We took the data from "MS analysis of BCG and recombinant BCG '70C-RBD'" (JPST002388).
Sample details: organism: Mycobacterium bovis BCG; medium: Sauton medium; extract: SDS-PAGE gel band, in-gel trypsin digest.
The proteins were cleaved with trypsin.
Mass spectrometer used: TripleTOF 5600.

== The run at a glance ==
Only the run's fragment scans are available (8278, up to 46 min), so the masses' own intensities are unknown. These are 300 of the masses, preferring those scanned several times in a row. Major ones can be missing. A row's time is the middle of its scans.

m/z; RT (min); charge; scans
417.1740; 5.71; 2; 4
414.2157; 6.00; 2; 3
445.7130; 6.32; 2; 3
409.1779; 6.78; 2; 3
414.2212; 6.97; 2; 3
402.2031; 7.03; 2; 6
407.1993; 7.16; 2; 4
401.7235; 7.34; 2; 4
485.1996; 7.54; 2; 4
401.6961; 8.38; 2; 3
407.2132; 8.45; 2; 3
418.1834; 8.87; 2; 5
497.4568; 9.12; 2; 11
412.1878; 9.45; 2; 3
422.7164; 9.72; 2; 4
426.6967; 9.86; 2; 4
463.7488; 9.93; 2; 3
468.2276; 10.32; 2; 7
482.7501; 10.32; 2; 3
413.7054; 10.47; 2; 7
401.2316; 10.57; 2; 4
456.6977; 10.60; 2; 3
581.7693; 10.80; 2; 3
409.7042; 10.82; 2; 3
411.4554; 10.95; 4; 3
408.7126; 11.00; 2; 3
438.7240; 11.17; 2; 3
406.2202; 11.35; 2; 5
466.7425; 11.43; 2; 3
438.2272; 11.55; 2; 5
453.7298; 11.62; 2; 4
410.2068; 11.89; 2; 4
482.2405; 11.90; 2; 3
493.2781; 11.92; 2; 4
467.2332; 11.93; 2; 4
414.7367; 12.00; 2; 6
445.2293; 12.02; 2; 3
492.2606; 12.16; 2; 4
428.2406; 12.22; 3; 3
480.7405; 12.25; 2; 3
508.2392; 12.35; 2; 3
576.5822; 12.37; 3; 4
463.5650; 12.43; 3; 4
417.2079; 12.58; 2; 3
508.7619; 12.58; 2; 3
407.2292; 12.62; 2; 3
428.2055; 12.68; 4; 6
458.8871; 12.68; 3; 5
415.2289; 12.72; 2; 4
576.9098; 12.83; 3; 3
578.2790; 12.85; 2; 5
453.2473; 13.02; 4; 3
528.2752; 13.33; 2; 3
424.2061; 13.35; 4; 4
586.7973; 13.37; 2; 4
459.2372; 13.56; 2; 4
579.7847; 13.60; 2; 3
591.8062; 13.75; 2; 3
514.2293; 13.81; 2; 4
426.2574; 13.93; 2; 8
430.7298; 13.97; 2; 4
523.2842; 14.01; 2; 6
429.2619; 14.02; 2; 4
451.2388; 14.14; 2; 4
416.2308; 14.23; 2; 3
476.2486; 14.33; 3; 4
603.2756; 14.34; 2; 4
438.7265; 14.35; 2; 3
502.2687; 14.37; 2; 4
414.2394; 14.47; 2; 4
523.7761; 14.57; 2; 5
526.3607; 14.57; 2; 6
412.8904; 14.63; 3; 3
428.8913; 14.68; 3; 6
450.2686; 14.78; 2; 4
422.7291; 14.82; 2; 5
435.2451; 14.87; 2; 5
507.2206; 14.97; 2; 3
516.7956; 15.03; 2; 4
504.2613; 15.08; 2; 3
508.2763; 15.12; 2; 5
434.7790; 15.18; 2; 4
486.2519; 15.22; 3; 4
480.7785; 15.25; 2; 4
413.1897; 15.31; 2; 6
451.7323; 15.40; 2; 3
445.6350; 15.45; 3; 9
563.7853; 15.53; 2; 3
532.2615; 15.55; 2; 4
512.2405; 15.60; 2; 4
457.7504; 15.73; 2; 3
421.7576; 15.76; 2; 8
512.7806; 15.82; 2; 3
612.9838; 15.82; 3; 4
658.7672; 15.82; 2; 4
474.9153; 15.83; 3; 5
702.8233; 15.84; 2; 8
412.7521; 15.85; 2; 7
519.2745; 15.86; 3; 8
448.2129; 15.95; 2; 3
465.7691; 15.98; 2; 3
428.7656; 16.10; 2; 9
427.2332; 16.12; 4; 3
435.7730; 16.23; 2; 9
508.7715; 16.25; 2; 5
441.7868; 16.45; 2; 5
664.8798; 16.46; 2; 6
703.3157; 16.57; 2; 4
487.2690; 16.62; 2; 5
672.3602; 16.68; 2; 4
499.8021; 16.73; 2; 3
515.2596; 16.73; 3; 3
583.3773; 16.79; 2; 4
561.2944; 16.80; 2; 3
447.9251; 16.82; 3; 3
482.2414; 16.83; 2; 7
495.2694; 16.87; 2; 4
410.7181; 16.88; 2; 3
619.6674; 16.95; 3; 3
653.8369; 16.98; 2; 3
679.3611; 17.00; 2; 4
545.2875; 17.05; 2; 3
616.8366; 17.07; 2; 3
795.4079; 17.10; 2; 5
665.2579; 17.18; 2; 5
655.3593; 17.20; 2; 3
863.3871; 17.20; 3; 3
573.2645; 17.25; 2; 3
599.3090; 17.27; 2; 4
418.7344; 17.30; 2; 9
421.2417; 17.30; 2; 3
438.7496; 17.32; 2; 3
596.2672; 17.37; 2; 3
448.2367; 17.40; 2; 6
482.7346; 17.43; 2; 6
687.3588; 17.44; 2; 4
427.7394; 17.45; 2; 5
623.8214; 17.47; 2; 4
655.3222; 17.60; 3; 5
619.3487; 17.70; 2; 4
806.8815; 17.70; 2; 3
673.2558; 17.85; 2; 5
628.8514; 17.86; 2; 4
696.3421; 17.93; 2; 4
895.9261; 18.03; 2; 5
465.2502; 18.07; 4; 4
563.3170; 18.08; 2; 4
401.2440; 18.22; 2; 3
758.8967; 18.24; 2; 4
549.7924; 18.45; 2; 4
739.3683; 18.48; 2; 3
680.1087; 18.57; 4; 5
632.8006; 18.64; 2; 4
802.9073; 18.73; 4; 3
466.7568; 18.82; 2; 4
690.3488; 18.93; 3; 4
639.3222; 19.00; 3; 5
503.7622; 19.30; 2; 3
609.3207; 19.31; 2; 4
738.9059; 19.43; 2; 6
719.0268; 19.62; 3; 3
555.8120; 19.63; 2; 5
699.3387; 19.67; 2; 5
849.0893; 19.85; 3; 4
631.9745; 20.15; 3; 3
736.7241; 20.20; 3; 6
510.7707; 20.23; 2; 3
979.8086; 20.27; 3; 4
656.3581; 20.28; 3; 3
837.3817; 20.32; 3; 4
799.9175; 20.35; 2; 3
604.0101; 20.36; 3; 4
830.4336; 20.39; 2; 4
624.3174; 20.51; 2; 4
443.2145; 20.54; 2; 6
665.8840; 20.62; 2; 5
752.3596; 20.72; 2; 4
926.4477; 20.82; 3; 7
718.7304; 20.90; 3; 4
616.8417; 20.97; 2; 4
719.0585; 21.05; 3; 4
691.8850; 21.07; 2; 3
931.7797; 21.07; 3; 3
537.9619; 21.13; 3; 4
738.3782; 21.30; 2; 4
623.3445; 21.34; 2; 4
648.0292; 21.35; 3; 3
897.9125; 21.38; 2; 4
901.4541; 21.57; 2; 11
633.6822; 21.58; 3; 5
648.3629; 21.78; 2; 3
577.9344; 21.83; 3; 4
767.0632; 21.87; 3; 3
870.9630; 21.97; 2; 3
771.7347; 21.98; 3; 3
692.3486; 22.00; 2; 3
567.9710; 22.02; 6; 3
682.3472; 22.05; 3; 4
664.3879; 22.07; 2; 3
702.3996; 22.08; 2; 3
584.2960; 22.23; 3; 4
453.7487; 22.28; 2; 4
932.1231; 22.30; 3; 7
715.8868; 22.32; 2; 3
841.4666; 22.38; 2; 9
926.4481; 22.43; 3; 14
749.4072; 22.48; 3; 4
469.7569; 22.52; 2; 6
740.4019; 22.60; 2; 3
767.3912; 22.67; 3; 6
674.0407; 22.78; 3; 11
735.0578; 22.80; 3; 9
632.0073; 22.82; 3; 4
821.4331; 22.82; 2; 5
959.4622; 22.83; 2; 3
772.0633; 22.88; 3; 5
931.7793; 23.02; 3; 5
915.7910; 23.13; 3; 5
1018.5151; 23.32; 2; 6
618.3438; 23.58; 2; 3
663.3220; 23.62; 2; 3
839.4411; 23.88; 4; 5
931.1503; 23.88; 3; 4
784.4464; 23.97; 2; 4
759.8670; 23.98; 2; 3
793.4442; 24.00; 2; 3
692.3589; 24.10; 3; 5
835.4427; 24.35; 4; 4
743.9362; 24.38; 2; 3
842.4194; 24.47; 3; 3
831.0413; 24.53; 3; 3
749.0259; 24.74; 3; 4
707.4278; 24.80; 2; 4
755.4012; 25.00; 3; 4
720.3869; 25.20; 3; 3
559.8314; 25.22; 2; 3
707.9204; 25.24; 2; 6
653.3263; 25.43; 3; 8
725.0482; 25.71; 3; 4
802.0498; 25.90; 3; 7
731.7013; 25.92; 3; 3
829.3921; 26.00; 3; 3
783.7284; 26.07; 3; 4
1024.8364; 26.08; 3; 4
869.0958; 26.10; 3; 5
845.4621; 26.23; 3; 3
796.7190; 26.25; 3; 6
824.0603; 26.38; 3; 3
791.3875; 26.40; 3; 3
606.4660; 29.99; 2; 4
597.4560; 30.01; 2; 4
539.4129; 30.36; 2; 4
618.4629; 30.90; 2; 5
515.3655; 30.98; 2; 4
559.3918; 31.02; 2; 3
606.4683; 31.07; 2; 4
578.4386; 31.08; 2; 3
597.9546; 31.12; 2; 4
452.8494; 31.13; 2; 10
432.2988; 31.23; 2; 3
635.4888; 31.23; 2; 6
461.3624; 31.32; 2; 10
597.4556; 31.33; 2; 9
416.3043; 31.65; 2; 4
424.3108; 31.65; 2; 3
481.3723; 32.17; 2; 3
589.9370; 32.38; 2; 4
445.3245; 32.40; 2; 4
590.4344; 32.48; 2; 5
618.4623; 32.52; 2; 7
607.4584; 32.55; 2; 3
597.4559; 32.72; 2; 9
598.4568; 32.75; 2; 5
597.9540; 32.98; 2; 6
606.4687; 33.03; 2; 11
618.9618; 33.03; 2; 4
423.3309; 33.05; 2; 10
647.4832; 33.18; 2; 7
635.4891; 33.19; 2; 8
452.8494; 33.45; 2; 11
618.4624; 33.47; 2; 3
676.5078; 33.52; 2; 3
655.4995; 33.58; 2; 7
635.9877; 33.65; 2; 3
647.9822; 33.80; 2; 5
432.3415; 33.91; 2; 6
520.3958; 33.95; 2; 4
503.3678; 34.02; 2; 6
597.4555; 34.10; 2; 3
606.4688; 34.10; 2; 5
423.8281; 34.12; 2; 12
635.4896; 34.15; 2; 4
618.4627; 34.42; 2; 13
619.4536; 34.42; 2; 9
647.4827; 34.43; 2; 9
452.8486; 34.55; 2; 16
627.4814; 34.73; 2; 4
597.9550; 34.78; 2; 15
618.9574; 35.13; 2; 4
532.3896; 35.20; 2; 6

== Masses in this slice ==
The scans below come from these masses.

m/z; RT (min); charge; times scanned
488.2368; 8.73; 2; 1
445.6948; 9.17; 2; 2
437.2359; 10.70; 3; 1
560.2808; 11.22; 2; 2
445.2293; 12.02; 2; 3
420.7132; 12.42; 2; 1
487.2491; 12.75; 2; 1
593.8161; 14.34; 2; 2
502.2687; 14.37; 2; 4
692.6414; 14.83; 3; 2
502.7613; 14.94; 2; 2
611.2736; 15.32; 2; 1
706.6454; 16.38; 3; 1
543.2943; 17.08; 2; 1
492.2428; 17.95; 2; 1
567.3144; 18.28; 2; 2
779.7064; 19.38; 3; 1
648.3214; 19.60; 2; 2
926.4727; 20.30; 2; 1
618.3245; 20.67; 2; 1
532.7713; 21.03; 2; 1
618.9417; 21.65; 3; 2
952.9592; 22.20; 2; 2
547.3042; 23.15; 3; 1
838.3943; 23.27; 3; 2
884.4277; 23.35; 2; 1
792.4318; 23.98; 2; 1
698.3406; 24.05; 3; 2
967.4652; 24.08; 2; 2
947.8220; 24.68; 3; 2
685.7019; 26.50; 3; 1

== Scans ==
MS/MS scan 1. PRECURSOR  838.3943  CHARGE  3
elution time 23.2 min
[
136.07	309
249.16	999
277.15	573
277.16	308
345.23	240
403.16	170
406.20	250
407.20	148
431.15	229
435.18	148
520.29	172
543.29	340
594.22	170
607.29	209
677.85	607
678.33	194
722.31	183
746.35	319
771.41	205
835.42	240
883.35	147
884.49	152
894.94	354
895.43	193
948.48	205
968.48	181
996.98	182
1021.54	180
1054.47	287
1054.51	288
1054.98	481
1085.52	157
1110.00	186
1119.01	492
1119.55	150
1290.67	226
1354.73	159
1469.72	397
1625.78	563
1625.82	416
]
Annotation: 345.23 y3 +AVR, 607.29 y5 +M[+15.9949]D, 722.31 y6 +D, 835.42 y7 +I, 948.48 y8 +L, 1085.52 y9 +H, 543.29 y9^2, 677.85 y12^2 +PAT, 1469.72 y13 +D, 1625.78 y15 +GV, 894.94 y16^2 +Y, 968.48 y17^2 +F, 996.98 y18^2 +G, 1054.47 y19^2 +N[+0.9840], 1119.01 y20^2 +E, 746.35 y20^3, 277.15 b2 +LY, 406.20 b3 +E, 771.41 y7-CH4SO, 884.49 y8-CH4SO, 1021.54 y9-CH4SO, 1290.67 y12-CH4SO, 1110.00 y20-H2O^2, 249.16 a2, 407.20 PATH internal, 435.18 YGVD internal, 520.29 PATHL internal, 136.07 immonium Y, 895.43 y16^2 M+1, 1054.98 y19^2 M+1
Top candidate: LYEN[+0.9840]GFYGVDPATHLIDM[+15.9949]DAVR [high]

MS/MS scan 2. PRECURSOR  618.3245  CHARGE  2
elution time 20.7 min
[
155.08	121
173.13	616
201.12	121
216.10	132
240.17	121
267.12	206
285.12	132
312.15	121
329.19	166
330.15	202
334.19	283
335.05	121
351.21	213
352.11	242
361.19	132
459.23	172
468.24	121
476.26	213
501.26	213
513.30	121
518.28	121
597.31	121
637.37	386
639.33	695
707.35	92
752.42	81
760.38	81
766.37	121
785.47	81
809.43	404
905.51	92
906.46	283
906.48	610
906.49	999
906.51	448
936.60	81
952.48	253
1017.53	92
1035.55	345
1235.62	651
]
Annotation: 329.19 y3 +PGR, 476.26 y4 +F, 639.33 y5 +Y, 752.42 y6 +I, 809.43 y7 +G, 906.48 y8 +P, 1035.55 y9 +E, 518.28 y9^2, 201.12 b2 +SI, 330.15 b3 +E, 597.31 b6 +PGI, 760.38 b7 +Y, 459.23 y4-NH3, 1017.53 y9-H2O, 312.15 b3-H2O, 173.13 a2, 155.08 PG internal
Top candidate: SIEPGIYFPGR [high]

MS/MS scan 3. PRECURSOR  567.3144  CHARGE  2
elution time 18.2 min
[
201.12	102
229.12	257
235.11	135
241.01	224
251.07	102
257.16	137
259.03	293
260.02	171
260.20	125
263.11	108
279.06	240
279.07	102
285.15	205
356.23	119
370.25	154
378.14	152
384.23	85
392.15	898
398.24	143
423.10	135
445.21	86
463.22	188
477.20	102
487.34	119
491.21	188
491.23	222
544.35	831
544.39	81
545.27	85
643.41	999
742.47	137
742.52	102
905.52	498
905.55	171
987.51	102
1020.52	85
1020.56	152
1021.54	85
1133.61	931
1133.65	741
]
Annotation: none
Top candidate: none found

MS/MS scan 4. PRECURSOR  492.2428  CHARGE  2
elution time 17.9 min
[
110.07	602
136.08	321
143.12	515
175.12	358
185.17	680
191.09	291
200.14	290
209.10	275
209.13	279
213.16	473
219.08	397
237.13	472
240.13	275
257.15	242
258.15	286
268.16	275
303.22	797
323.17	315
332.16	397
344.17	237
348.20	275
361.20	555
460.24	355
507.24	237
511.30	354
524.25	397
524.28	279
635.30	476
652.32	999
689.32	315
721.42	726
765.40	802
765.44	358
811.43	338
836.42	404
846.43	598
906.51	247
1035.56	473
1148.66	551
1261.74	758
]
Annotation: 175.12 y1 +R, 361.20 y2 +W, 524.25 y3 +Y, 652.32 y4 +Q, 765.40 y5 +L, 836.42 y6 +A, 219.08 b2 +M[+15.9949]A, 332.16 b3 +L, 344.17 y2-NH3, 507.24 y3-NH3, 635.30 y4-NH3, 268.16 b3-CH4SO, 191.09 a2, 460.24 precursor-CH4SO^2, 136.08 immonium Y
Top candidate: M[+15.9949]ALQYWR [high]

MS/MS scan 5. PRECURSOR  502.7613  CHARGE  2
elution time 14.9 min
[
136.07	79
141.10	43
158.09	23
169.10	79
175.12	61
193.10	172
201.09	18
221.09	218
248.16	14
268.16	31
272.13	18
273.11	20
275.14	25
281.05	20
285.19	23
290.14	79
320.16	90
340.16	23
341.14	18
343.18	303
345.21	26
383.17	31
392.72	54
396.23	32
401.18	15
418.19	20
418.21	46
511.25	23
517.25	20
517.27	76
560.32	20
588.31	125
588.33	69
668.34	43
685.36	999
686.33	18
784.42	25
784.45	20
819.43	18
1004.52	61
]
Annotation: 175.12 y1 +R, 290.14 y2 +N[+0.9840], 418.21 y3 +Q, 517.27 y4 +V, 588.31 y5 +A, 685.36 y6 +P, 343.18 y6^2, 784.42 y7 +V, 392.72 y7^2, 221.09 b2 +GY, 320.16 b3 +V, 158.09 y1-NH3, 272.13 y2-H2O, 273.11 y2-NH3, 401.18 y3-NH3, 668.34 y6-NH3, 193.10 a2, 1004.52 precursor, 141.10 PA-CO internal, 169.10 PA internal, 268.16 VPA internal, 396.23 PAVQ internal, 511.25 PAVQN[+0.9840] internal, 136.07 immonium Y
Top candidate: GYVPAVQN[+0.9840]R [high]

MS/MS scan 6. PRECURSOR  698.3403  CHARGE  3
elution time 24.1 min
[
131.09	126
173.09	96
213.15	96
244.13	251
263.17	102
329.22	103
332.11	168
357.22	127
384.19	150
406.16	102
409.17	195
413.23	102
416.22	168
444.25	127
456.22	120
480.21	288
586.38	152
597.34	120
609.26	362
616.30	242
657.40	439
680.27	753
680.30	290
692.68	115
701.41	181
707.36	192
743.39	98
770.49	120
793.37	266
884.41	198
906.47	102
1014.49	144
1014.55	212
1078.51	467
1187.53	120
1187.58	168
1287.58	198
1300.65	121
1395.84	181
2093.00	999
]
Annotation: 409.17 y3 +M[+15.9949]DK, 480.21 y4 +A, 609.26 y5 +E, 680.30 y6 +A, 793.37 y7 +I, 906.47 y8 +L, 1078.51 y10 +GD, 173.09 b2 +TA, 244.13 b3 +A, 357.22 b4 +I, 444.25 b5 +S, 1187.53 b13, 1300.65 b14 +L, 416.22 y4-CH4SO, 616.30 y6-CH4SO, 884.41 b10-H2O, 329.22 a4, 692.68 precursor-NH3^3, 2093.00 precursor
Top candidate: TAAISAGDQSIGDLIAEAM[+15.9949]DK [high]

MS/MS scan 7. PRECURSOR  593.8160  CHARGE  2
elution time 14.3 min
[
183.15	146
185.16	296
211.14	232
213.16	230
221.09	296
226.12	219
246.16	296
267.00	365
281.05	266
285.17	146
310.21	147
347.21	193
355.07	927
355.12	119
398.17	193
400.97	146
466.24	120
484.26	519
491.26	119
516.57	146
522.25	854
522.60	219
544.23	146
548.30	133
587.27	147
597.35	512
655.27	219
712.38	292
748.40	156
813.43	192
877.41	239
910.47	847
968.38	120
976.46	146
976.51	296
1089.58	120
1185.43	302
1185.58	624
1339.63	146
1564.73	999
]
Annotation: none
Top candidate: none found

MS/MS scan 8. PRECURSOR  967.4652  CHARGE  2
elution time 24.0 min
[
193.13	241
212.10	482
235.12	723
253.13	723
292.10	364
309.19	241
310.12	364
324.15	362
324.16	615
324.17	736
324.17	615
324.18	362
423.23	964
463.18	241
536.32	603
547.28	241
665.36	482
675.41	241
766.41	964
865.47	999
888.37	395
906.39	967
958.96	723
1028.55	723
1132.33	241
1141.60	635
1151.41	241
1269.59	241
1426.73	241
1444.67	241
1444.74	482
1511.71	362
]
Annotation: 253.13 y2 +PH, 324.17 y3 +A, 423.23 y4 +V, 536.32 y5 +L, 665.36 y6 +E, 766.41 y7 +T, 865.47 y8 +V, 1028.55 y9 +Y, 1141.60 y10 +L, 1444.74 y13 +SDT, 212.10 b2 +NP, 906.39 b8, 1269.59 b11 +YVT, 1511.71 b13 +EL, 235.12 y2-H2O, 1426.73 y13-H2O, 888.37 b8-H2O, 958.96 precursor-NH3^2, 463.18 PDYS internal
Top candidate: NPDYSDTLYVTELVAPH [high]

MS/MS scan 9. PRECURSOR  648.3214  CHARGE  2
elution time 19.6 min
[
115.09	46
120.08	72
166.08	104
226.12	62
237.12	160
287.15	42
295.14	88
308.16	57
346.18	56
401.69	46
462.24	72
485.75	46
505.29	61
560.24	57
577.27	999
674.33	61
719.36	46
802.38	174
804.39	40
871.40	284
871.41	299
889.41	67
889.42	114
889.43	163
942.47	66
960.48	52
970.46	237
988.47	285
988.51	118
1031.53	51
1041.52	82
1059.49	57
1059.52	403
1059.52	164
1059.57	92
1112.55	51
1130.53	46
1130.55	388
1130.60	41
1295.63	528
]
Annotation: 166.08 y1 +F, 237.12 y2 +A, 308.16 y3 +A, 719.36 y7, 462.24 b4, 577.27 b5 +D, 674.33 b6 +P, 802.38 b7 +Q, 401.69 b7^2, 889.42 b8 +S, 988.47 b9 +V, 1059.52 b10 +A, 1130.55 b11 +A, 287.15 b2-NH3, 560.24 b5-NH3, 871.41 b8-H2O, 970.46 b9-H2O, 1041.52 b10-H2O, 1112.55 b11-H2O, 960.48 a9, 1031.53 a10, 1295.63 precursor, 226.12 PQ internal, 120.08 immonium F
Top candidate: RFSADPQSVAAF [high]

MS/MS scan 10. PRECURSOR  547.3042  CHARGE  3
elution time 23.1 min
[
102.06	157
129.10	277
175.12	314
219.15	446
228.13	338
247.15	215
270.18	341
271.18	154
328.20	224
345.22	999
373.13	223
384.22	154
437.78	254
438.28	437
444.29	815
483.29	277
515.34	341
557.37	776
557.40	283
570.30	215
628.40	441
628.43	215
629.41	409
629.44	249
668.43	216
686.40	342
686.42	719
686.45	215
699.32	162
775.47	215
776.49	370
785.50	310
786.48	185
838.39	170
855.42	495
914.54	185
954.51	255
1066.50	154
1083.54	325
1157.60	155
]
Annotation: 175.12 y1 +R, 345.22 y3 +GI, 444.29 y4 +V, 557.37 y5 +I, 686.42 y6 +E, 785.50 y7 +V, 914.54 y8 +E, 1157.60 y10 +NE, 270.18 b3 +GVI, 384.22 b4 +N, 483.29 b5 +V, 855.42 b8 +NEE, 954.51 b9 +V, 1083.54 b10 +E, 271.18 y2-NH3, 328.20 y3-NH3, 668.43 y6-H2O, 570.30 y10-H2O^2, 838.39 b8-NH3, 1066.50 b10-NH3, 129.10 a2, 228.13 IN internal, 373.13 NEE internal
Top candidate: GVINVNEEVEIVGIR [high]

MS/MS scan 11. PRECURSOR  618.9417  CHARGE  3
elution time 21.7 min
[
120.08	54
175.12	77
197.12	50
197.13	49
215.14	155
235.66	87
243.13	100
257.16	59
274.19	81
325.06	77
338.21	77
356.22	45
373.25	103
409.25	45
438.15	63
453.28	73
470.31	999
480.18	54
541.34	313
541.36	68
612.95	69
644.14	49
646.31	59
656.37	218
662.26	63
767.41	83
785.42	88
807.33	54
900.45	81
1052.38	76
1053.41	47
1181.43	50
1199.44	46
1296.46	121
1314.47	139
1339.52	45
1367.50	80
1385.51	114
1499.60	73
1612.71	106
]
Annotation: none
Top candidate: unidentified

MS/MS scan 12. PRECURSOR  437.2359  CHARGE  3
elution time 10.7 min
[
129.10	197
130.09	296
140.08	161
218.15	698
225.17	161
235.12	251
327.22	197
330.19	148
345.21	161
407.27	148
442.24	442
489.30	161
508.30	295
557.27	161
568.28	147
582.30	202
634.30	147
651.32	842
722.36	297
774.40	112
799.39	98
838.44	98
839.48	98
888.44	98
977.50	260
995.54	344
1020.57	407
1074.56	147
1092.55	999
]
Annotation: 218.15 y2 +AK, 489.30 y4 +RN[+0.9840], 330.19 y6^2 +AV, 774.40 y7 +D, 407.27 b3 +HRI, 651.32 b5 +ED, 722.36 b6 +A, 977.50 b8 +VR, 1092.55 b9 +N[+0.9840], 582.30 b10^2 +A, 129.10 y1-H2O, 130.09 y1-NH3, 634.30 b5-NH3, 1074.56 b9-H2O, 327.22 AVR internal, 442.24 DAVR internal
Top candidate: HRIEDAVRN[+0.9840]AK [high]

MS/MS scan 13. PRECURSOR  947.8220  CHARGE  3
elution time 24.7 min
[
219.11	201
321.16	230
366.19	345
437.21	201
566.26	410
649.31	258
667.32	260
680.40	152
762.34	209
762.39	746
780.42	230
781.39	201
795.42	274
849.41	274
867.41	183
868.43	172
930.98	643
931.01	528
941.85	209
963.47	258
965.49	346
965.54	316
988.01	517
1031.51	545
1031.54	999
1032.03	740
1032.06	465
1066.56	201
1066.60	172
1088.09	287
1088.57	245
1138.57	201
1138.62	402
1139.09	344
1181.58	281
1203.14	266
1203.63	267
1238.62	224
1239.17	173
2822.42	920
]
Annotation: 868.43 y8, 965.54 y9 +P, 1066.56 y10 +T, 1181.58 y11 +D, 930.98 y17^2, 988.01 y18^2 +N, 1031.54 y19^2 +S, 1088.09 y20^2 +I, 1138.62 y21^2 +T, 1203.14 y22^2 +E, 1238.62 y23^2 +A, 219.11 b2 +AF, 366.19 b3 +F, 437.21 b4 +A, 566.26 b5 +E, 667.32 b6 +T, 780.42 b7 +I, 867.41 b8 +S, 649.31 b6-H2O, 762.39 b7-H2O, 849.41 b8-H2O, 963.47 b9-H2O, 680.40 PQIDLL internal, 1032.03 y19^2 M+1, 1032.06 y19^2 M+1, 1088.57 y20^2 M+1, 1203.63 y22^2 M+1
Top candidate: AFFAETISNPQIDLLDTPAVSEVAHR [fairly high]

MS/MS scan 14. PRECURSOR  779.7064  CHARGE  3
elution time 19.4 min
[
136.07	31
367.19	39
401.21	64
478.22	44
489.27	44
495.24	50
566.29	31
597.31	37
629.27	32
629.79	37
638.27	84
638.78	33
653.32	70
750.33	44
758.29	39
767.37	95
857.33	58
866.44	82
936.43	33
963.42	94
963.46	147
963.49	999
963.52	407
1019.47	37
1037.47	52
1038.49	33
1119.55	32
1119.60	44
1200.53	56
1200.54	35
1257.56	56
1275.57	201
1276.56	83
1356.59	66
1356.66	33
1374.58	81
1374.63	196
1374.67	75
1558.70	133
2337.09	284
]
Annotation: 367.19 y3 +GYK, 495.24 y4 +Q, 566.29 y5 +A, 653.32 y6 +S, 767.37 y7 +N, 866.44 y8 +V, 963.49 y9 +P, 1119.60 y11 +GV, 1275.57 b12, 1374.63 b13 +V, 478.22 y4-NH3, 750.33 y7-NH3, 401.21 b4-H2O, 936.43 b9-H2O, 1037.47 b10-H2O, 1200.53 b11-H2O, 1257.56 b12-H2O, 1356.59 b13-H2O, 2337.09 precursor, 597.31 PVNSAQ internal, 136.07 immonium Y, 1038.49 b10-H2O M+1, 1276.56 b12 M+1
Top candidate: FATVVM[+15.9949]DSSTYGVPVNSAQGYK [fairly high]

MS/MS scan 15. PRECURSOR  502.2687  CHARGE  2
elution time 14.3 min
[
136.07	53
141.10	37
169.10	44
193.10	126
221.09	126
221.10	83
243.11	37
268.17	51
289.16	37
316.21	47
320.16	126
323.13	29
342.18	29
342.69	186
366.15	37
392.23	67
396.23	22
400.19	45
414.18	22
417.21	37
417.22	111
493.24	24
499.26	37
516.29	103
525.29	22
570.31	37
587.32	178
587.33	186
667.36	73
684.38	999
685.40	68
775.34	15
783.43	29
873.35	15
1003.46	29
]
Relative to scan 5, this peptide measures about 0.99 Da lighter. Recurring here: that scan's b2 and b3. Shifted by that mass: that scan's y2 to 289.16, y3 to 417.22, y4 to 516.29, y5 to 587.33, y6 to 684.38.
Annotation: 289.16 y2 +NR, 417.22 y3 +Q, 516.29 y4 +V, 587.33 y5 +A, 684.38 y6 +P, 342.69 y6^2, 783.43 y7 +V, 392.23 y7^2, 221.09 b2 +GY, 320.16 b3 +V, 417.21 b4 +P, 587.32 b6 +AV, 400.19 y3-NH3, 499.26 y4-NH3, 570.31 y5-NH3, 667.36 y6-NH3, 193.10 a2, 141.10 PA-CO internal, 169.10 PA internal, 342.18 VQN internal, 396.23 PAVQ internal, 136.07 immonium Y
Top candidate: GYVPAVQNR [high]

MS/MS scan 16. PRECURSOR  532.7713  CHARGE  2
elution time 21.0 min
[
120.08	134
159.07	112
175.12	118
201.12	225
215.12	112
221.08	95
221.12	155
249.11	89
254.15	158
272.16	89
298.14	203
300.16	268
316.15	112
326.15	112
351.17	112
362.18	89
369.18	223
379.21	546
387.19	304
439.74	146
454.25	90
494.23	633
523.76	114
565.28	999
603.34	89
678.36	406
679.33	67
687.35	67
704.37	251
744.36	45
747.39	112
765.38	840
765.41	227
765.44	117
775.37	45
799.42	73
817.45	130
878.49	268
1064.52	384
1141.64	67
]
Annotation: 175.12 y1 +R, 379.21 y3 +FG, 494.23 y4 +D, 565.28 y5 +A, 678.36 y6 +L, 765.38 y7 +S, 878.49 y8 +L, 439.74 y8^2, 300.16 b3 +ADL, 387.19 b4 +S, 215.12 y2-NH3, 362.18 y3-NH3, 747.39 y7-H2O, 369.18 b4-H2O, 159.07 a2, 272.16 a3, 523.76 precursor-H2O^2, 298.14 DLS-H2O internal, 316.15 DLS internal
Top candidate: ADLSLADFGR [high]

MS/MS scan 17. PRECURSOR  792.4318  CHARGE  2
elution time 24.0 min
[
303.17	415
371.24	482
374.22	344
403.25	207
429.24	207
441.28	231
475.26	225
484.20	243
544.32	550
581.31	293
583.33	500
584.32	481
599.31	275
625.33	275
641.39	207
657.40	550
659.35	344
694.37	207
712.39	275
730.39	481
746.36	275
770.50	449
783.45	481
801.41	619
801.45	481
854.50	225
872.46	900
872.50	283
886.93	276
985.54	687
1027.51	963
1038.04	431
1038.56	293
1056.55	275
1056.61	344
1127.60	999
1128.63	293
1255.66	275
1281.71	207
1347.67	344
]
Annotation: 303.17 y3 +AGR, 374.22 y4 +A, 544.32 y6 +GI, 659.35 y7 +D, 730.39 y8 +A, 801.41 y9 +A, 872.46 y10 +A, 985.54 y11 +I, 1056.61 y12 +A, 1127.60 y13 +A, 1255.66 y14 +Q, 599.31 b7, 712.39 b8 +I, 783.45 b9 +A, 854.50 b10 +A, 1281.71 b15, 1038.56 y12-H2O, 581.31 b7-H2O, 694.37 b8-H2O
Top candidate: GTGLQAAIAAADGIAAGR [high]

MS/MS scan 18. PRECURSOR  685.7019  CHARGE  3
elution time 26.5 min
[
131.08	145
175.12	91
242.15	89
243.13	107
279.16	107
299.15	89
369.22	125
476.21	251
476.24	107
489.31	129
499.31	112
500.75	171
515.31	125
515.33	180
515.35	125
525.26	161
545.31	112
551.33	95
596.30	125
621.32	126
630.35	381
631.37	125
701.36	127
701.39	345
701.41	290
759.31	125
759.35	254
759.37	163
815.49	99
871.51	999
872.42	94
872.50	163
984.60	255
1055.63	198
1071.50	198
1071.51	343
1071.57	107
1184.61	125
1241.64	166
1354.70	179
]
Annotation: 175.12 y1 +R, 515.33 y5, 630.35 y6 +D, 701.39 y7 +A, 871.51 y9 +GL, 984.60 y10 +L, 1055.63 y11 +A, 476.21 b4, 759.35 b7 +PDA, 872.42 b8 +L, 1071.51 b10 +QA, 1184.61 b11 +L, 1241.64 b12 +G, 1354.70 b13 +L, 242.15 QL internal, 525.26 PDALQ internal, 596.30 PDALQA internal
Top candidate: M[+15.9949]SQLPDALQALGLADGLVAR [high]

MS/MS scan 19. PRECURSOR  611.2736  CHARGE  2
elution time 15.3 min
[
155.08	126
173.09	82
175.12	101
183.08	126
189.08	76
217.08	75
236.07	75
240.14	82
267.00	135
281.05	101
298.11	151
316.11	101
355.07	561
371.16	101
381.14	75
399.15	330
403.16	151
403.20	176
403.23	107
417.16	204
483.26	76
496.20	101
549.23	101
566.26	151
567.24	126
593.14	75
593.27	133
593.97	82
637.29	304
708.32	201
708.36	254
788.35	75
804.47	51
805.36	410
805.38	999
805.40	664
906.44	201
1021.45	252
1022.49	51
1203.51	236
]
Annotation: 175.12 y1 +R, 403.23 y3 +LD, 566.26 y4 +M[+31.9898], 637.29 y5 +A, 708.32 y6 +A, 805.38 y7 +P, 403.20 y7^2, 906.44 y8 +T, 1021.45 y9 +D, 316.11 b3 +EAD, 417.16 b4 +T, 549.23 y4-NH3, 788.35 y7-NH3, 183.08 b2-H2O, 298.11 b3-H2O, 399.15 b4-H2O, 496.20 b5-H2O, 567.24 b6-H2O, 173.09 a2, 189.08 DT-CO internal, 217.08 DT internal, 403.16 PAAM[+31.9898] internal
Top candidate: EADTPAAM[+31.9898]LDR [fairly high]

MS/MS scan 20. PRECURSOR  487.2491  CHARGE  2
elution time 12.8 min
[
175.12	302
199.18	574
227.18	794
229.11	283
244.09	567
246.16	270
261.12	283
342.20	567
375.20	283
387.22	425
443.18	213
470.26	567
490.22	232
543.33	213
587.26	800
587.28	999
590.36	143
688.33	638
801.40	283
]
Annotation: 175.12 y1 +R, 587.28 b6, 229.11 y4-NH3^2
Top candidate: [+42.0106]-TAATISPDR [low]

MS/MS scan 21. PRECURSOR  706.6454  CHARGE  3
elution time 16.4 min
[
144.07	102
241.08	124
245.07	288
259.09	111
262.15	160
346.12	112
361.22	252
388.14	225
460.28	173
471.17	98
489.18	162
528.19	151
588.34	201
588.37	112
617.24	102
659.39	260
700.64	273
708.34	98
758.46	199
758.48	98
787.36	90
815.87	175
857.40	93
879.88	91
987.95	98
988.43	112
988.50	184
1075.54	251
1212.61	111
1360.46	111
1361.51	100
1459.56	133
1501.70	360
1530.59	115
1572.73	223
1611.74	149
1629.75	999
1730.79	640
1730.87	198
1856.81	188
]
Annotation: 262.15 y2 +SR, 361.22 y3 +V, 460.28 y4 +V, 588.34 y5 +Q, 659.39 y6 +A, 758.46 y7 +V, 988.50 y9 +DD, 1075.54 y10 +S, 1212.61 y11 +H, 1501.70 y14 +SSD, 1572.73 y15 +A, 1629.75 y16 +G, 1730.79 y17 +T, 987.95 y19^2 +DE, 144.07 b1 +[+42.0106]-T, 259.09 b2 +D, 388.14 b3 +E, 489.18 b4 +T, 617.24 b6 +GA, 1360.46 b13, 1459.56 b14 +V, 1530.59 b15 +A, 1856.81 b18 +QVV, 1611.74 y16-H2O, 857.40 y17-NH3^2, 241.08 b2-H2O, 471.17 b4-H2O, 528.19 b5-H2O, 700.64 precursor-H2O^3, 245.07 DE internal, 346.12 DET internal
Top candidate: [+42.0106]-TDETGASSDHSDDVAQVVSR [high]

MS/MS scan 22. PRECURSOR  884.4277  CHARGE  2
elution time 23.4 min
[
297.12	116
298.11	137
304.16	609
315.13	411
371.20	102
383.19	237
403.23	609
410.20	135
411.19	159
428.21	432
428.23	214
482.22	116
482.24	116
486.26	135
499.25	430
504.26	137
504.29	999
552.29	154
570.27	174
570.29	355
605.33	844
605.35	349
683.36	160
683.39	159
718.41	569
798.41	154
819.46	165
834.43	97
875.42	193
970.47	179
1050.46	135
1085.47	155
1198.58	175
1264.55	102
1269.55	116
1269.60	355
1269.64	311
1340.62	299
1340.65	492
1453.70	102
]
Annotation: 304.16 y2 +ER, 403.23 y3 +V, 504.29 y4 +T, 605.33 y5 +T, 718.41 y6 +L, 819.46 y7 +T, 970.47 y8 +C[+47.9847], 1085.47 y9 +D, 1198.58 y10 +L, 1269.60 y11 +A, 1340.65 y12 +A, 1453.70 y13 +I, 315.13 b3 +QAD, 428.21 b4 +I, 499.25 b5 +A, 570.29 b6 +A, 683.39 b7 +L, 798.41 b8 +D, 1050.46 b10 +C[+47.9847]T, 1264.55 b12 +LT, 486.26 y4-H2O, 297.12 b3-H2O, 298.11 b3-NH3, 410.20 b4-H2O, 411.19 b4-NH3, 482.22 b5-NH3, 552.29 b6-H2O, 875.42 precursor-H2O^2
Top candidate: QADIAALDC[+47.9847]TLTTVER [fairly high]

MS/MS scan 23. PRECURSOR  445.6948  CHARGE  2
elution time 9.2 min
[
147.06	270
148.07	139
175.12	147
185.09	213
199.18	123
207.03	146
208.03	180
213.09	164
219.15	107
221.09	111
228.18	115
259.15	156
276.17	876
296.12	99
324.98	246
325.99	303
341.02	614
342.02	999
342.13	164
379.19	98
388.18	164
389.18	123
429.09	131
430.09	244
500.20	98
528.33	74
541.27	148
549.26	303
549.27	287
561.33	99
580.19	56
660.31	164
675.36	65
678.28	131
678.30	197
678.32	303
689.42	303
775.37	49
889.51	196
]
Annotation: 175.12 y1 +R, 276.17 y2 +T, 549.26 y5 +GTD, 678.30 y6 +E, 775.37 y7 +P, 388.18 y7^2, 213.09 b2 +DP, 342.13 b3 +E, 500.20 b5 +GT, 259.15 y2-NH3, 660.31 y6-H2O, 379.19 y7-H2O^2, 185.09 a2
Top candidate: DPEGTDTR [high]

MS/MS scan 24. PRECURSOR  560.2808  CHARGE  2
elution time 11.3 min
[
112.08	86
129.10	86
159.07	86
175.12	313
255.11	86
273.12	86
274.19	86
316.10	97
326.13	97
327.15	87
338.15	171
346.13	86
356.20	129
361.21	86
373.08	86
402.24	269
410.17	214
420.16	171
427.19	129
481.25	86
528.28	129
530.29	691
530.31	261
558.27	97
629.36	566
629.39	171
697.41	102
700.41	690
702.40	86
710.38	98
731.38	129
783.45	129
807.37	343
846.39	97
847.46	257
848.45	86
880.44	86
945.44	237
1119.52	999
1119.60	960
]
Annotation: 175.12 y1 +R, 274.19 y2 +V, 402.24 y3 +Q, 530.29 y4 +Q, 629.36 y5 +V, 700.41 y6 +A, 847.46 y7 +M[+15.9949], 481.25 y8^2 +N, 159.07 b2 +TG, 273.12 b3 +N, 420.16 b4 +M[+15.9949], 846.39 b8, 945.44 b9 +V, 783.45 y7-CH4SO, 255.11 b3-H2O, 427.19 b5-CH4SO, 528.28 precursor-CH4SO^2, 356.20 VQQ internal
Top candidate: TGNM[+15.9949]AVQQVR [high]

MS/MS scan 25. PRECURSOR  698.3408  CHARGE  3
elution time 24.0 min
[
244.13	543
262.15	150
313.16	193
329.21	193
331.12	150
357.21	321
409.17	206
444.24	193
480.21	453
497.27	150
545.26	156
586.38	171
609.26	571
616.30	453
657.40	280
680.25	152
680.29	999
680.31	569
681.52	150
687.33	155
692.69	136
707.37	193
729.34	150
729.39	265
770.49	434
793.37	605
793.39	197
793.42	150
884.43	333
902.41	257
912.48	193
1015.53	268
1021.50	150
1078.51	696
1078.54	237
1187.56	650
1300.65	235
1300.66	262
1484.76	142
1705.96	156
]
The same precursor as scan 6 and at about the same time. The peaks in common include scan 6's b13, b14, y3, y4, y5, y6, y7 and y10.
Annotation: 262.15 y2 +DK, 409.17 y3 +M[+15.9949], 480.21 y4 +A, 609.26 y5 +E, 680.29 y6 +A, 793.37 y7 +I, 1021.50 y9 +DL, 1078.51 y10 +G, 244.13 b3 +TAA, 357.21 b4 +I, 444.24 b5 +S, 687.33 b8 +AGD, 902.41 b10 +QS, 1015.53 b11 +I, 1187.56 b13 +GD, 1300.65 b14 +L, 1484.76 b16 +IA, 545.26 y5-CH4SO, 729.39 y7-CH4SO, 497.27 b6-H2O, 884.43 b10-H2O, 692.69 precursor-NH3^3
Top candidate: TAAISAGDQSIGDLIAEAM[+15.9949]DK [high]

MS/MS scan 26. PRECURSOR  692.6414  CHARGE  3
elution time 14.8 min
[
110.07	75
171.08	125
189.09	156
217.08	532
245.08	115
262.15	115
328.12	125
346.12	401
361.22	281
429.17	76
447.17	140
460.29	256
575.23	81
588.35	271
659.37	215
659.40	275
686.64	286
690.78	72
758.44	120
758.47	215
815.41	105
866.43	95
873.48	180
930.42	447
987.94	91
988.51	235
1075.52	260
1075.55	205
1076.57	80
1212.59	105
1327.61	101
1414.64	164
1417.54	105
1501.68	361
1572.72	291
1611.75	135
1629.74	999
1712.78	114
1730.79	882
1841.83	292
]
Against scan 21, the neutral mass is about 42.01 Da lighter. Recurring here: scan 21's y9, y10, y11, y14, y15, y16, y17 and y19^2. Moved by the same mass: scan 21's b2 to 217.08, b3 to 346.12, b4 to 447.17, b6 to 575.23, b14 to 1417.54.
Annotation: 262.15 y2 +SR, 361.22 y3 +V, 460.29 y4 +V, 588.35 y5 +Q, 659.40 y6 +A, 758.47 y7 +V, 873.48 y8 +D, 988.51 y9 +D, 1075.55 y10 +S, 1212.59 y11 +H, 1327.61 y12 +D, 1414.64 y13 +S, 1501.68 y14 +S, 1572.72 y15 +A, 1629.74 y16 +G, 1730.79 y17 +T, 930.42 y18^2 +E, 987.94 y19^2 +D, 217.08 b2 +TD, 346.12 b3 +E, 447.17 b4 +T, 575.23 b6 +GA, 1417.54 b14, 1611.75 y16-H2O, 1712.78 y17-H2O, 1841.83 y18-H2O, 328.12 b3-H2O, 429.17 b4-H2O, 189.09 a2, 686.64 precursor-H2O^3, 245.08 DE internal
Top candidate: TDETGASSDHSDDVAQVVSR [high]

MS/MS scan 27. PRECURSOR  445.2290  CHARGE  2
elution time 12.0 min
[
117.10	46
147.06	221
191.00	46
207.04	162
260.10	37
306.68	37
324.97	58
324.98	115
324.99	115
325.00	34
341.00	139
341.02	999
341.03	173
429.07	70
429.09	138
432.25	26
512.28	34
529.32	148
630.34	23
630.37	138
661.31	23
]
Annotation: none
Top candidate: no confident match

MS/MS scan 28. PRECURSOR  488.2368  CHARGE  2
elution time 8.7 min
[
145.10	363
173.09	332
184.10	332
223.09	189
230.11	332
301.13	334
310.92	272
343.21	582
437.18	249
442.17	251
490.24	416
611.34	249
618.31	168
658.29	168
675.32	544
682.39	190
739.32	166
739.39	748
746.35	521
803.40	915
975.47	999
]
Annotation: 343.21 y3 +PAR, 490.24 y4 +M[+15.9949], 618.31 y5 +Q, 675.32 y6 +G, 746.35 y7 +A, 803.40 y8 +G, 173.09 b2 +TA, 230.11 b3 +G, 301.13 y5-NH3^2, 658.29 y6-NH3, 739.39 y8-CH4SO, 145.10 a2, 975.47 precursor
Top candidate: TAGAGQM[+15.9949]PAR [high]

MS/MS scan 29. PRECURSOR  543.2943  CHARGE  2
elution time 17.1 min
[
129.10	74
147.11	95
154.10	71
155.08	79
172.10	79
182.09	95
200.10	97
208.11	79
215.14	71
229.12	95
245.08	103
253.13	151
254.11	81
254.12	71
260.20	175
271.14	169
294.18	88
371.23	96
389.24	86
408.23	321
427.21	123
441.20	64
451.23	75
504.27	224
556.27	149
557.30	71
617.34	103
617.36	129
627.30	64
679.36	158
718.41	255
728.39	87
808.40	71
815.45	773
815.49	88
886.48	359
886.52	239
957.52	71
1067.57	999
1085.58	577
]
Annotation: 147.11 y1 +K, 260.20 y2 +L, 389.24 y3 +E, 504.27 y4 +D, 617.36 y5 +L, 718.41 y6 +T, 815.45 y7 +P, 408.23 y7^2, 886.48 y8 +A, 957.52 y9 +A, 200.10 b2 +QA, 271.14 b3 +A, 129.10 y1-H2O, 371.23 y3-H2O, 182.09 b2-H2O, 253.13 b3-H2O, 254.11 b3-NH3, 451.23 b5-H2O, 679.36 b7-H2O, 808.40 b8-H2O, 172.10 a2, 1085.58 precursor, 215.14 TL internal, 229.12 LD internal, 245.08 DE internal, 427.21 PTLD internal
Top candidate: QAAPTLDELK [high]

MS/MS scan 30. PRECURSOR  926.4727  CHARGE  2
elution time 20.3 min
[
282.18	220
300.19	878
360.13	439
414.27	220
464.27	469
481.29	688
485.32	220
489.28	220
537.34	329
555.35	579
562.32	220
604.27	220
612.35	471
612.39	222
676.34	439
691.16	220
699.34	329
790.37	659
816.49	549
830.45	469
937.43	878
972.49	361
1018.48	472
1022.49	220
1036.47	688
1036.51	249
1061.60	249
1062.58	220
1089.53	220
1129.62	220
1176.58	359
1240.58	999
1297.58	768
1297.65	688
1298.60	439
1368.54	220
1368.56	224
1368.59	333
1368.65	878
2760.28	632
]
Annotation: 464.27 y4, 676.34 y6 +PD, 790.37 y7 +N, 937.43 y8 +M[+15.9949], 1036.47 y9 +V, 1240.58 y11 +GF, 1297.58 y12 +G, 1368.65 y13 +A, 300.19 b3 +SVI, 555.35 b6 +IAA, 612.39 b7 +G, 816.49 b9 +GF, 1062.58 b11 +VM[+15.9949], 1176.58 b12 +N, 972.49 y9-CH4SO, 1018.48 y9-H2O, 282.18 b3-H2O, 537.34 b6-H2O, 360.13 PDM[+15.9949] internal, 1298.60 y12 M+1
Top candidate: SVIIAAGGFVM[+15.9949]NPDM[+15.9949]VAK [high]

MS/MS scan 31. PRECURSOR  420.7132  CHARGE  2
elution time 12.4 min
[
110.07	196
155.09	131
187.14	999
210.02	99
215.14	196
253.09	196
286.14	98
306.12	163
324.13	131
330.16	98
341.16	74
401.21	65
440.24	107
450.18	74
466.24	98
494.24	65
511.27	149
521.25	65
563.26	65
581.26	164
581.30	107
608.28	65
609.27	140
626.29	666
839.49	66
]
Annotation: 401.21 y3 +PER, 286.14 y2-H2O
Top candidate: VDQPPER [low]

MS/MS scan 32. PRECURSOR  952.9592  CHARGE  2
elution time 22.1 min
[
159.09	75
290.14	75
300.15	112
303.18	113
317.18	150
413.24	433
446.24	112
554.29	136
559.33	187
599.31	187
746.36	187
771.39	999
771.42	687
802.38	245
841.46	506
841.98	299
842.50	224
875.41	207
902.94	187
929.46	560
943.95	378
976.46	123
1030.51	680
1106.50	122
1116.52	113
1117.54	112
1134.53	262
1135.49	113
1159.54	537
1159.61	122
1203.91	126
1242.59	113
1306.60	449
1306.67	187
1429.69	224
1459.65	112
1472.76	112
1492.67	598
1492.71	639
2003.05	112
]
Annotation: 317.18 y3 +AAR, 446.24 y4 +E, 559.33 y5 +L, 771.39 y7 +PD, 929.46 y9 +GT, 1030.51 y10 +T, 1159.54 y11 +E, 1306.60 y12 +M[+15.9949], 1492.67 y13 +W, 300.15 b3 +ADL, 413.24 b4 +I, 599.31 b5 +W, 746.36 b6 +M[+15.9949], 875.41 b7 +E, 976.46 b8 +T, 1134.53 b10 +GT, 1459.65 b13 +PDL, 1242.59 y12-CH4SO, 1116.52 b10-H2O, 1106.50 a10, 943.95 precursor-H2O^2, 159.09 immonium W, 1117.54 b10-H2O M+1
Top candidate: ADLIWM[+15.9949]ETGTPDLEAAR [high]

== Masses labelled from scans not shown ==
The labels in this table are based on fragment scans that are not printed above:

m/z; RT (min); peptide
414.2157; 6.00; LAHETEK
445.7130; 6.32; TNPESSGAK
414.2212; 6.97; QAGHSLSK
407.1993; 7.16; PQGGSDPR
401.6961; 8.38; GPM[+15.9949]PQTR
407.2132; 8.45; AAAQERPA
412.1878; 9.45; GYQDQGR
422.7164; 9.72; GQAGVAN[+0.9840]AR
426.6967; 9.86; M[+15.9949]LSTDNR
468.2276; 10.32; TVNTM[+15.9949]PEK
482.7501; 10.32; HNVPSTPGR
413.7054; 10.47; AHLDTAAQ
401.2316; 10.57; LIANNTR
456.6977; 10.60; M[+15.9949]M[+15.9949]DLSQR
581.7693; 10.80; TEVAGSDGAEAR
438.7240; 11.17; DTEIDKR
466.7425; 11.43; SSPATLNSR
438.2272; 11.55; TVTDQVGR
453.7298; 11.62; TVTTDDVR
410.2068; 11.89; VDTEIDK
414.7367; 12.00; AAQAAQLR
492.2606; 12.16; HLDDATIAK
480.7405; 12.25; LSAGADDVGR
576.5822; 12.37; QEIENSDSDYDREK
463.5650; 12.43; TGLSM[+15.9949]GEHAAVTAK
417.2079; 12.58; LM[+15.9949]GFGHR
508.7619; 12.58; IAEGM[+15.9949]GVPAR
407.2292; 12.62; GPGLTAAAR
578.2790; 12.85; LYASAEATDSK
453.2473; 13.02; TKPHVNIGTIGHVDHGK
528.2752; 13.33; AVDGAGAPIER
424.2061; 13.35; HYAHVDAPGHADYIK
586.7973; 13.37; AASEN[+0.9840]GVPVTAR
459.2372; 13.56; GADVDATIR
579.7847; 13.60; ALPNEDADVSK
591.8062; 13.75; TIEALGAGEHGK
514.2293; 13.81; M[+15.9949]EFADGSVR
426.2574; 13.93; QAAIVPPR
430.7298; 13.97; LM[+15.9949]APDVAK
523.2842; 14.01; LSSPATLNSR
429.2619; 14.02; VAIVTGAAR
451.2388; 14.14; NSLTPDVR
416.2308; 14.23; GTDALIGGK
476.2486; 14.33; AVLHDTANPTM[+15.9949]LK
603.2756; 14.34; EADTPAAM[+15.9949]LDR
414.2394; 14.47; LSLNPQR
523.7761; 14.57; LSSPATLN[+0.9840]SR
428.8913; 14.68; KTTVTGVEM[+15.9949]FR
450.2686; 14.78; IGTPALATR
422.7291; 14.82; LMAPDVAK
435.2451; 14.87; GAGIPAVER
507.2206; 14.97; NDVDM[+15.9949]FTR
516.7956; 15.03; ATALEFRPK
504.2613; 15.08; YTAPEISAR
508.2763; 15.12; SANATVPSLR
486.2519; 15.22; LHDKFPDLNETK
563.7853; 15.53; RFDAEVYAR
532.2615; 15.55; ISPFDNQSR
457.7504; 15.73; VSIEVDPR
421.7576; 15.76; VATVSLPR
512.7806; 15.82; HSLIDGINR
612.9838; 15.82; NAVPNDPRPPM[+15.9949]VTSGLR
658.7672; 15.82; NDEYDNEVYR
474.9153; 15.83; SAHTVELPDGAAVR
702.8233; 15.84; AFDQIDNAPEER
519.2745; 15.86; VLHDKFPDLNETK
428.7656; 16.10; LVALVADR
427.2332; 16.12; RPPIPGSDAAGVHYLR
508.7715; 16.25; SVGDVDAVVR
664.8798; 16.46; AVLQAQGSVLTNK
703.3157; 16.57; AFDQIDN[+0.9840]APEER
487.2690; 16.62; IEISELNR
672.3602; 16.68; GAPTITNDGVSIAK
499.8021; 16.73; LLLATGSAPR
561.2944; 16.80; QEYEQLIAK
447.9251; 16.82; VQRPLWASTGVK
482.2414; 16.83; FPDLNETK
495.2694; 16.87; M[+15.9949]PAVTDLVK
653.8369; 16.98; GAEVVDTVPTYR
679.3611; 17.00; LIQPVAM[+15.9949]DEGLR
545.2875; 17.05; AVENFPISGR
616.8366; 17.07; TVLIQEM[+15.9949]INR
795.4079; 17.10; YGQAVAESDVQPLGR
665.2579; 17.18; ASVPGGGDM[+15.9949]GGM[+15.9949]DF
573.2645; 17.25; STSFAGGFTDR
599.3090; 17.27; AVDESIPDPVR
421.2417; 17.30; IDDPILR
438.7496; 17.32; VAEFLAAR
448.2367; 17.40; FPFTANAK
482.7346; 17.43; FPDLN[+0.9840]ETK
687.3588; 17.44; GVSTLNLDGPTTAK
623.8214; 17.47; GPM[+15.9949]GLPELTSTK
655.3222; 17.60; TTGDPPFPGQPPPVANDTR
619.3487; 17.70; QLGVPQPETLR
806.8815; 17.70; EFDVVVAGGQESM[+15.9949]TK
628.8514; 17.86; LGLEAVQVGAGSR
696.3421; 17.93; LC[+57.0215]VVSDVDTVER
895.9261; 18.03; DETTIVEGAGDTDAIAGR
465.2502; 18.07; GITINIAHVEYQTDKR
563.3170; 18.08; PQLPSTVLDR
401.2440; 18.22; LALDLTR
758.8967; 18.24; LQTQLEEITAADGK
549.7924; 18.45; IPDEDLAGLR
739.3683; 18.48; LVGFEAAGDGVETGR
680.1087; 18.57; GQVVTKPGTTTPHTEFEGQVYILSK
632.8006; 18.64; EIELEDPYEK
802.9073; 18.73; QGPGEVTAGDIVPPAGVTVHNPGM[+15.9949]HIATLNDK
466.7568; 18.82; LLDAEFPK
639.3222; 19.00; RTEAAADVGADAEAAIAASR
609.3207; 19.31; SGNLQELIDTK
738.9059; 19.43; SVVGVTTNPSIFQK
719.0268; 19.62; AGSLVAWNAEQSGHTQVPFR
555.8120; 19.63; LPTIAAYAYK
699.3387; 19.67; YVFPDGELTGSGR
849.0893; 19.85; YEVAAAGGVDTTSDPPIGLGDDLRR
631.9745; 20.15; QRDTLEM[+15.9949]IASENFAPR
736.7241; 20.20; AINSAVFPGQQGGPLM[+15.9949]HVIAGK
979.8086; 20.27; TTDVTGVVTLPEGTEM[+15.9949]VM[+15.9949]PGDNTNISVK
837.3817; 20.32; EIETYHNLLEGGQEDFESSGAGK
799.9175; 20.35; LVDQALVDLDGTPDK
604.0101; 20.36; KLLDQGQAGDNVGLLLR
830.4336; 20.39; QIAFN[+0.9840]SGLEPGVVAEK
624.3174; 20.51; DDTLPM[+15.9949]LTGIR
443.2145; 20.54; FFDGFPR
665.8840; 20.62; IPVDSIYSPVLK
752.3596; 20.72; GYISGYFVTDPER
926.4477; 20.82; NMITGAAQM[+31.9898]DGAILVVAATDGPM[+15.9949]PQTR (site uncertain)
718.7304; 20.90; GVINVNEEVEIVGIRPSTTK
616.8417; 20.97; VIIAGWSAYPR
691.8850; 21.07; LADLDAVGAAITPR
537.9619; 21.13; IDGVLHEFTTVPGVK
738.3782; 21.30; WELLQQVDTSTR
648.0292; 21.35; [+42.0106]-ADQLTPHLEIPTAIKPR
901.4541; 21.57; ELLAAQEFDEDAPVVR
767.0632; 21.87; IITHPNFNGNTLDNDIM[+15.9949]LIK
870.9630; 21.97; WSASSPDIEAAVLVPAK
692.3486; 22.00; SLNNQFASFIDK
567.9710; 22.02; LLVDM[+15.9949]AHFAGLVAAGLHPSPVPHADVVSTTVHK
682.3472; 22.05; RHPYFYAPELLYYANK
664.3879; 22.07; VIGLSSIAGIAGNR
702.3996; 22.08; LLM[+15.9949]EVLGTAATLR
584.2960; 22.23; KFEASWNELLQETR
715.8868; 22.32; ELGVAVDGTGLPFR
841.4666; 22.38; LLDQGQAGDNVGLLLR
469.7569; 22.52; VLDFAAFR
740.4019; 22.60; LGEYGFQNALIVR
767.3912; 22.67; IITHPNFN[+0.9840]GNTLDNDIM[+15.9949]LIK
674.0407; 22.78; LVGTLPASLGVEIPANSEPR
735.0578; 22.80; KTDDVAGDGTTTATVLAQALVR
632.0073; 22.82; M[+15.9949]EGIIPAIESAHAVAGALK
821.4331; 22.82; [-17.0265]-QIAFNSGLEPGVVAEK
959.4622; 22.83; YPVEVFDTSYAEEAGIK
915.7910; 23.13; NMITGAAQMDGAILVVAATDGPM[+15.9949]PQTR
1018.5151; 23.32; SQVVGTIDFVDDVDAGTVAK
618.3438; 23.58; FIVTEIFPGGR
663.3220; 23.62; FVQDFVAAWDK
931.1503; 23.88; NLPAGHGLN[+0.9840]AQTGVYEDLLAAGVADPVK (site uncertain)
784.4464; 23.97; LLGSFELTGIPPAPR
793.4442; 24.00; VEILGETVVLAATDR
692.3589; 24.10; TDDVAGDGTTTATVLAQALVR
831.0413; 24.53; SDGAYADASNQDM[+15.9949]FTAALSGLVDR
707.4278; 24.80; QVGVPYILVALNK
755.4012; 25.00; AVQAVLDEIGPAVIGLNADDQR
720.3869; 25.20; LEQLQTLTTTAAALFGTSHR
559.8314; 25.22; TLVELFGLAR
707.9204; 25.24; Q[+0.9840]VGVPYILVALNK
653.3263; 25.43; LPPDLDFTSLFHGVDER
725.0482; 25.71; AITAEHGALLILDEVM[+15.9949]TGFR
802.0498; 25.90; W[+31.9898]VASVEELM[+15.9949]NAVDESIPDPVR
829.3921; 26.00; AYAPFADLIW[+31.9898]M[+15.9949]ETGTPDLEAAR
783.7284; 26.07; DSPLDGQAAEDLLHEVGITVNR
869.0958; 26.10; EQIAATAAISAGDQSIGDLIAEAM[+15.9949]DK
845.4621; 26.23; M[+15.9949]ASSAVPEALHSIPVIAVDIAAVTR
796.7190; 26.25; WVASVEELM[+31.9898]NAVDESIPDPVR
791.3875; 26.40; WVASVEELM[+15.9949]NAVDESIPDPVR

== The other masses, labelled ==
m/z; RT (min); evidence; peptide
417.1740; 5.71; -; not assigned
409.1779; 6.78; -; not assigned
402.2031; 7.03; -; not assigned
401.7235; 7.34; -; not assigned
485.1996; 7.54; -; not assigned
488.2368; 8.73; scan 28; TAGAGQM[+15.9949]PAR
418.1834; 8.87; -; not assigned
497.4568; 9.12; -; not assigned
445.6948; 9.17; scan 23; DPEGTDTR
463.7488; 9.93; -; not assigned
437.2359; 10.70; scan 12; HRIEDAVRN[+0.9840]AK
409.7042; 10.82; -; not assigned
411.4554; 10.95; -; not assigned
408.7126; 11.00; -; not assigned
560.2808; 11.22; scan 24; TGNM[+15.9949]AVQQVR
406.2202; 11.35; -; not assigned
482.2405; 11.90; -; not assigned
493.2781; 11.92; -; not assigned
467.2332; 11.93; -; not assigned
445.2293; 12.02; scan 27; not assigned
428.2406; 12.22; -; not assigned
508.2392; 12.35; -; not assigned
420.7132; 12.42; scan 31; VDQPPER (uncertain)
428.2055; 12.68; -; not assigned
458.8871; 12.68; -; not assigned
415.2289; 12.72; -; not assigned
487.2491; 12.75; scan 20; [+42.0106]-TAATISPDR (only a guess)
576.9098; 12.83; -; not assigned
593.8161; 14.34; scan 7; not assigned
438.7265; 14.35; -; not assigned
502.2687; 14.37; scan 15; GYVPAVQNR
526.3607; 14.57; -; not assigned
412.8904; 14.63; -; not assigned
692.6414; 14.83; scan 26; TDETGASSDHSDDVAQVVSR
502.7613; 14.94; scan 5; GYVPAVQN[+0.9840]R
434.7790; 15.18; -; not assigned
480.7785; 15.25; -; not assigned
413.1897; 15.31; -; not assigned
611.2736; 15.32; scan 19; EADTPAAM[+31.9898]LDR
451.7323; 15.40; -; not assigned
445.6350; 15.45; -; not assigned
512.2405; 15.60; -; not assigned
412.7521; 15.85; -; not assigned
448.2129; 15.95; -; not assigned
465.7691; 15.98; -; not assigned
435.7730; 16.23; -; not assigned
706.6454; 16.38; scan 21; [+42.0106]-TDETGASSDHSDDVAQVVSR
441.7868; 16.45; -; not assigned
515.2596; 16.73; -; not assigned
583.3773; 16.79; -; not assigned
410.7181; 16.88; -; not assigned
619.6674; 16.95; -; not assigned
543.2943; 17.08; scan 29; QAAPTLDELK
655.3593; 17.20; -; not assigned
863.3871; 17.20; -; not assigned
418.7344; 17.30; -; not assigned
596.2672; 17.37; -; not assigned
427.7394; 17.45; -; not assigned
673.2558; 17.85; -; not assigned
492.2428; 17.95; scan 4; M[+15.9949]ALQYWR
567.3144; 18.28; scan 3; not assigned
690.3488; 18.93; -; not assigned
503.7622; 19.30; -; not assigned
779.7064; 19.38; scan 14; FATVVM[+15.9949]DSSTYGVPVNSAQGYK
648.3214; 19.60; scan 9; RFSADPQSVAAF
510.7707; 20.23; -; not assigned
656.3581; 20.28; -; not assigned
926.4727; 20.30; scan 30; SVIIAAGGFVM[+15.9949]NPDM[+15.9949]VAK
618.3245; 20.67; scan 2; SIEPGIYFPGR
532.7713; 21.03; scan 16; ADLSLADFGR
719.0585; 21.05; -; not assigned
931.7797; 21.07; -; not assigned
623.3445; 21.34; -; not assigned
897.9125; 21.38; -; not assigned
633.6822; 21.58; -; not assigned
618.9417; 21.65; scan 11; not assigned
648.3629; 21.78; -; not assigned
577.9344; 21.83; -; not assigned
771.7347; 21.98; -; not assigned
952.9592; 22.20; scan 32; ADLIWM[+15.9949]ETGTPDLEAAR
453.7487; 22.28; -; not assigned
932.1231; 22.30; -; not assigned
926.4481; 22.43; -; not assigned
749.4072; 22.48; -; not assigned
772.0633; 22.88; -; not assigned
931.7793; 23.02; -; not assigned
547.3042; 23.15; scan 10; GVINVNEEVEIVGIR
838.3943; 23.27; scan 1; LYEN[+0.9840]GFYGVDPATHLIDM[+15.9949]DAVR
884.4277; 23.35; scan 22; QADIAALDC[+47.9847]TLTTVER
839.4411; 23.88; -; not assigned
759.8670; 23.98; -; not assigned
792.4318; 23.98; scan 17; GTGLQAAIAAADGIAAGR
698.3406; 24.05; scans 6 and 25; TAAISAGDQSIGDLIAEAM[+15.9949]DK
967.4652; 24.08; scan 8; NPDYSDTLYVTELVAPH
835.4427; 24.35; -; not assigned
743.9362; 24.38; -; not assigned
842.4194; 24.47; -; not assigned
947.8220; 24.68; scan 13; AFFAETISNPQIDLLDTPAVSEVAHR
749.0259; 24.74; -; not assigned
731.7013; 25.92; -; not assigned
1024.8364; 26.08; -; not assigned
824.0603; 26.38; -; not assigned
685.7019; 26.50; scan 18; M[+15.9949]SQLPDALQALGLADGLVAR
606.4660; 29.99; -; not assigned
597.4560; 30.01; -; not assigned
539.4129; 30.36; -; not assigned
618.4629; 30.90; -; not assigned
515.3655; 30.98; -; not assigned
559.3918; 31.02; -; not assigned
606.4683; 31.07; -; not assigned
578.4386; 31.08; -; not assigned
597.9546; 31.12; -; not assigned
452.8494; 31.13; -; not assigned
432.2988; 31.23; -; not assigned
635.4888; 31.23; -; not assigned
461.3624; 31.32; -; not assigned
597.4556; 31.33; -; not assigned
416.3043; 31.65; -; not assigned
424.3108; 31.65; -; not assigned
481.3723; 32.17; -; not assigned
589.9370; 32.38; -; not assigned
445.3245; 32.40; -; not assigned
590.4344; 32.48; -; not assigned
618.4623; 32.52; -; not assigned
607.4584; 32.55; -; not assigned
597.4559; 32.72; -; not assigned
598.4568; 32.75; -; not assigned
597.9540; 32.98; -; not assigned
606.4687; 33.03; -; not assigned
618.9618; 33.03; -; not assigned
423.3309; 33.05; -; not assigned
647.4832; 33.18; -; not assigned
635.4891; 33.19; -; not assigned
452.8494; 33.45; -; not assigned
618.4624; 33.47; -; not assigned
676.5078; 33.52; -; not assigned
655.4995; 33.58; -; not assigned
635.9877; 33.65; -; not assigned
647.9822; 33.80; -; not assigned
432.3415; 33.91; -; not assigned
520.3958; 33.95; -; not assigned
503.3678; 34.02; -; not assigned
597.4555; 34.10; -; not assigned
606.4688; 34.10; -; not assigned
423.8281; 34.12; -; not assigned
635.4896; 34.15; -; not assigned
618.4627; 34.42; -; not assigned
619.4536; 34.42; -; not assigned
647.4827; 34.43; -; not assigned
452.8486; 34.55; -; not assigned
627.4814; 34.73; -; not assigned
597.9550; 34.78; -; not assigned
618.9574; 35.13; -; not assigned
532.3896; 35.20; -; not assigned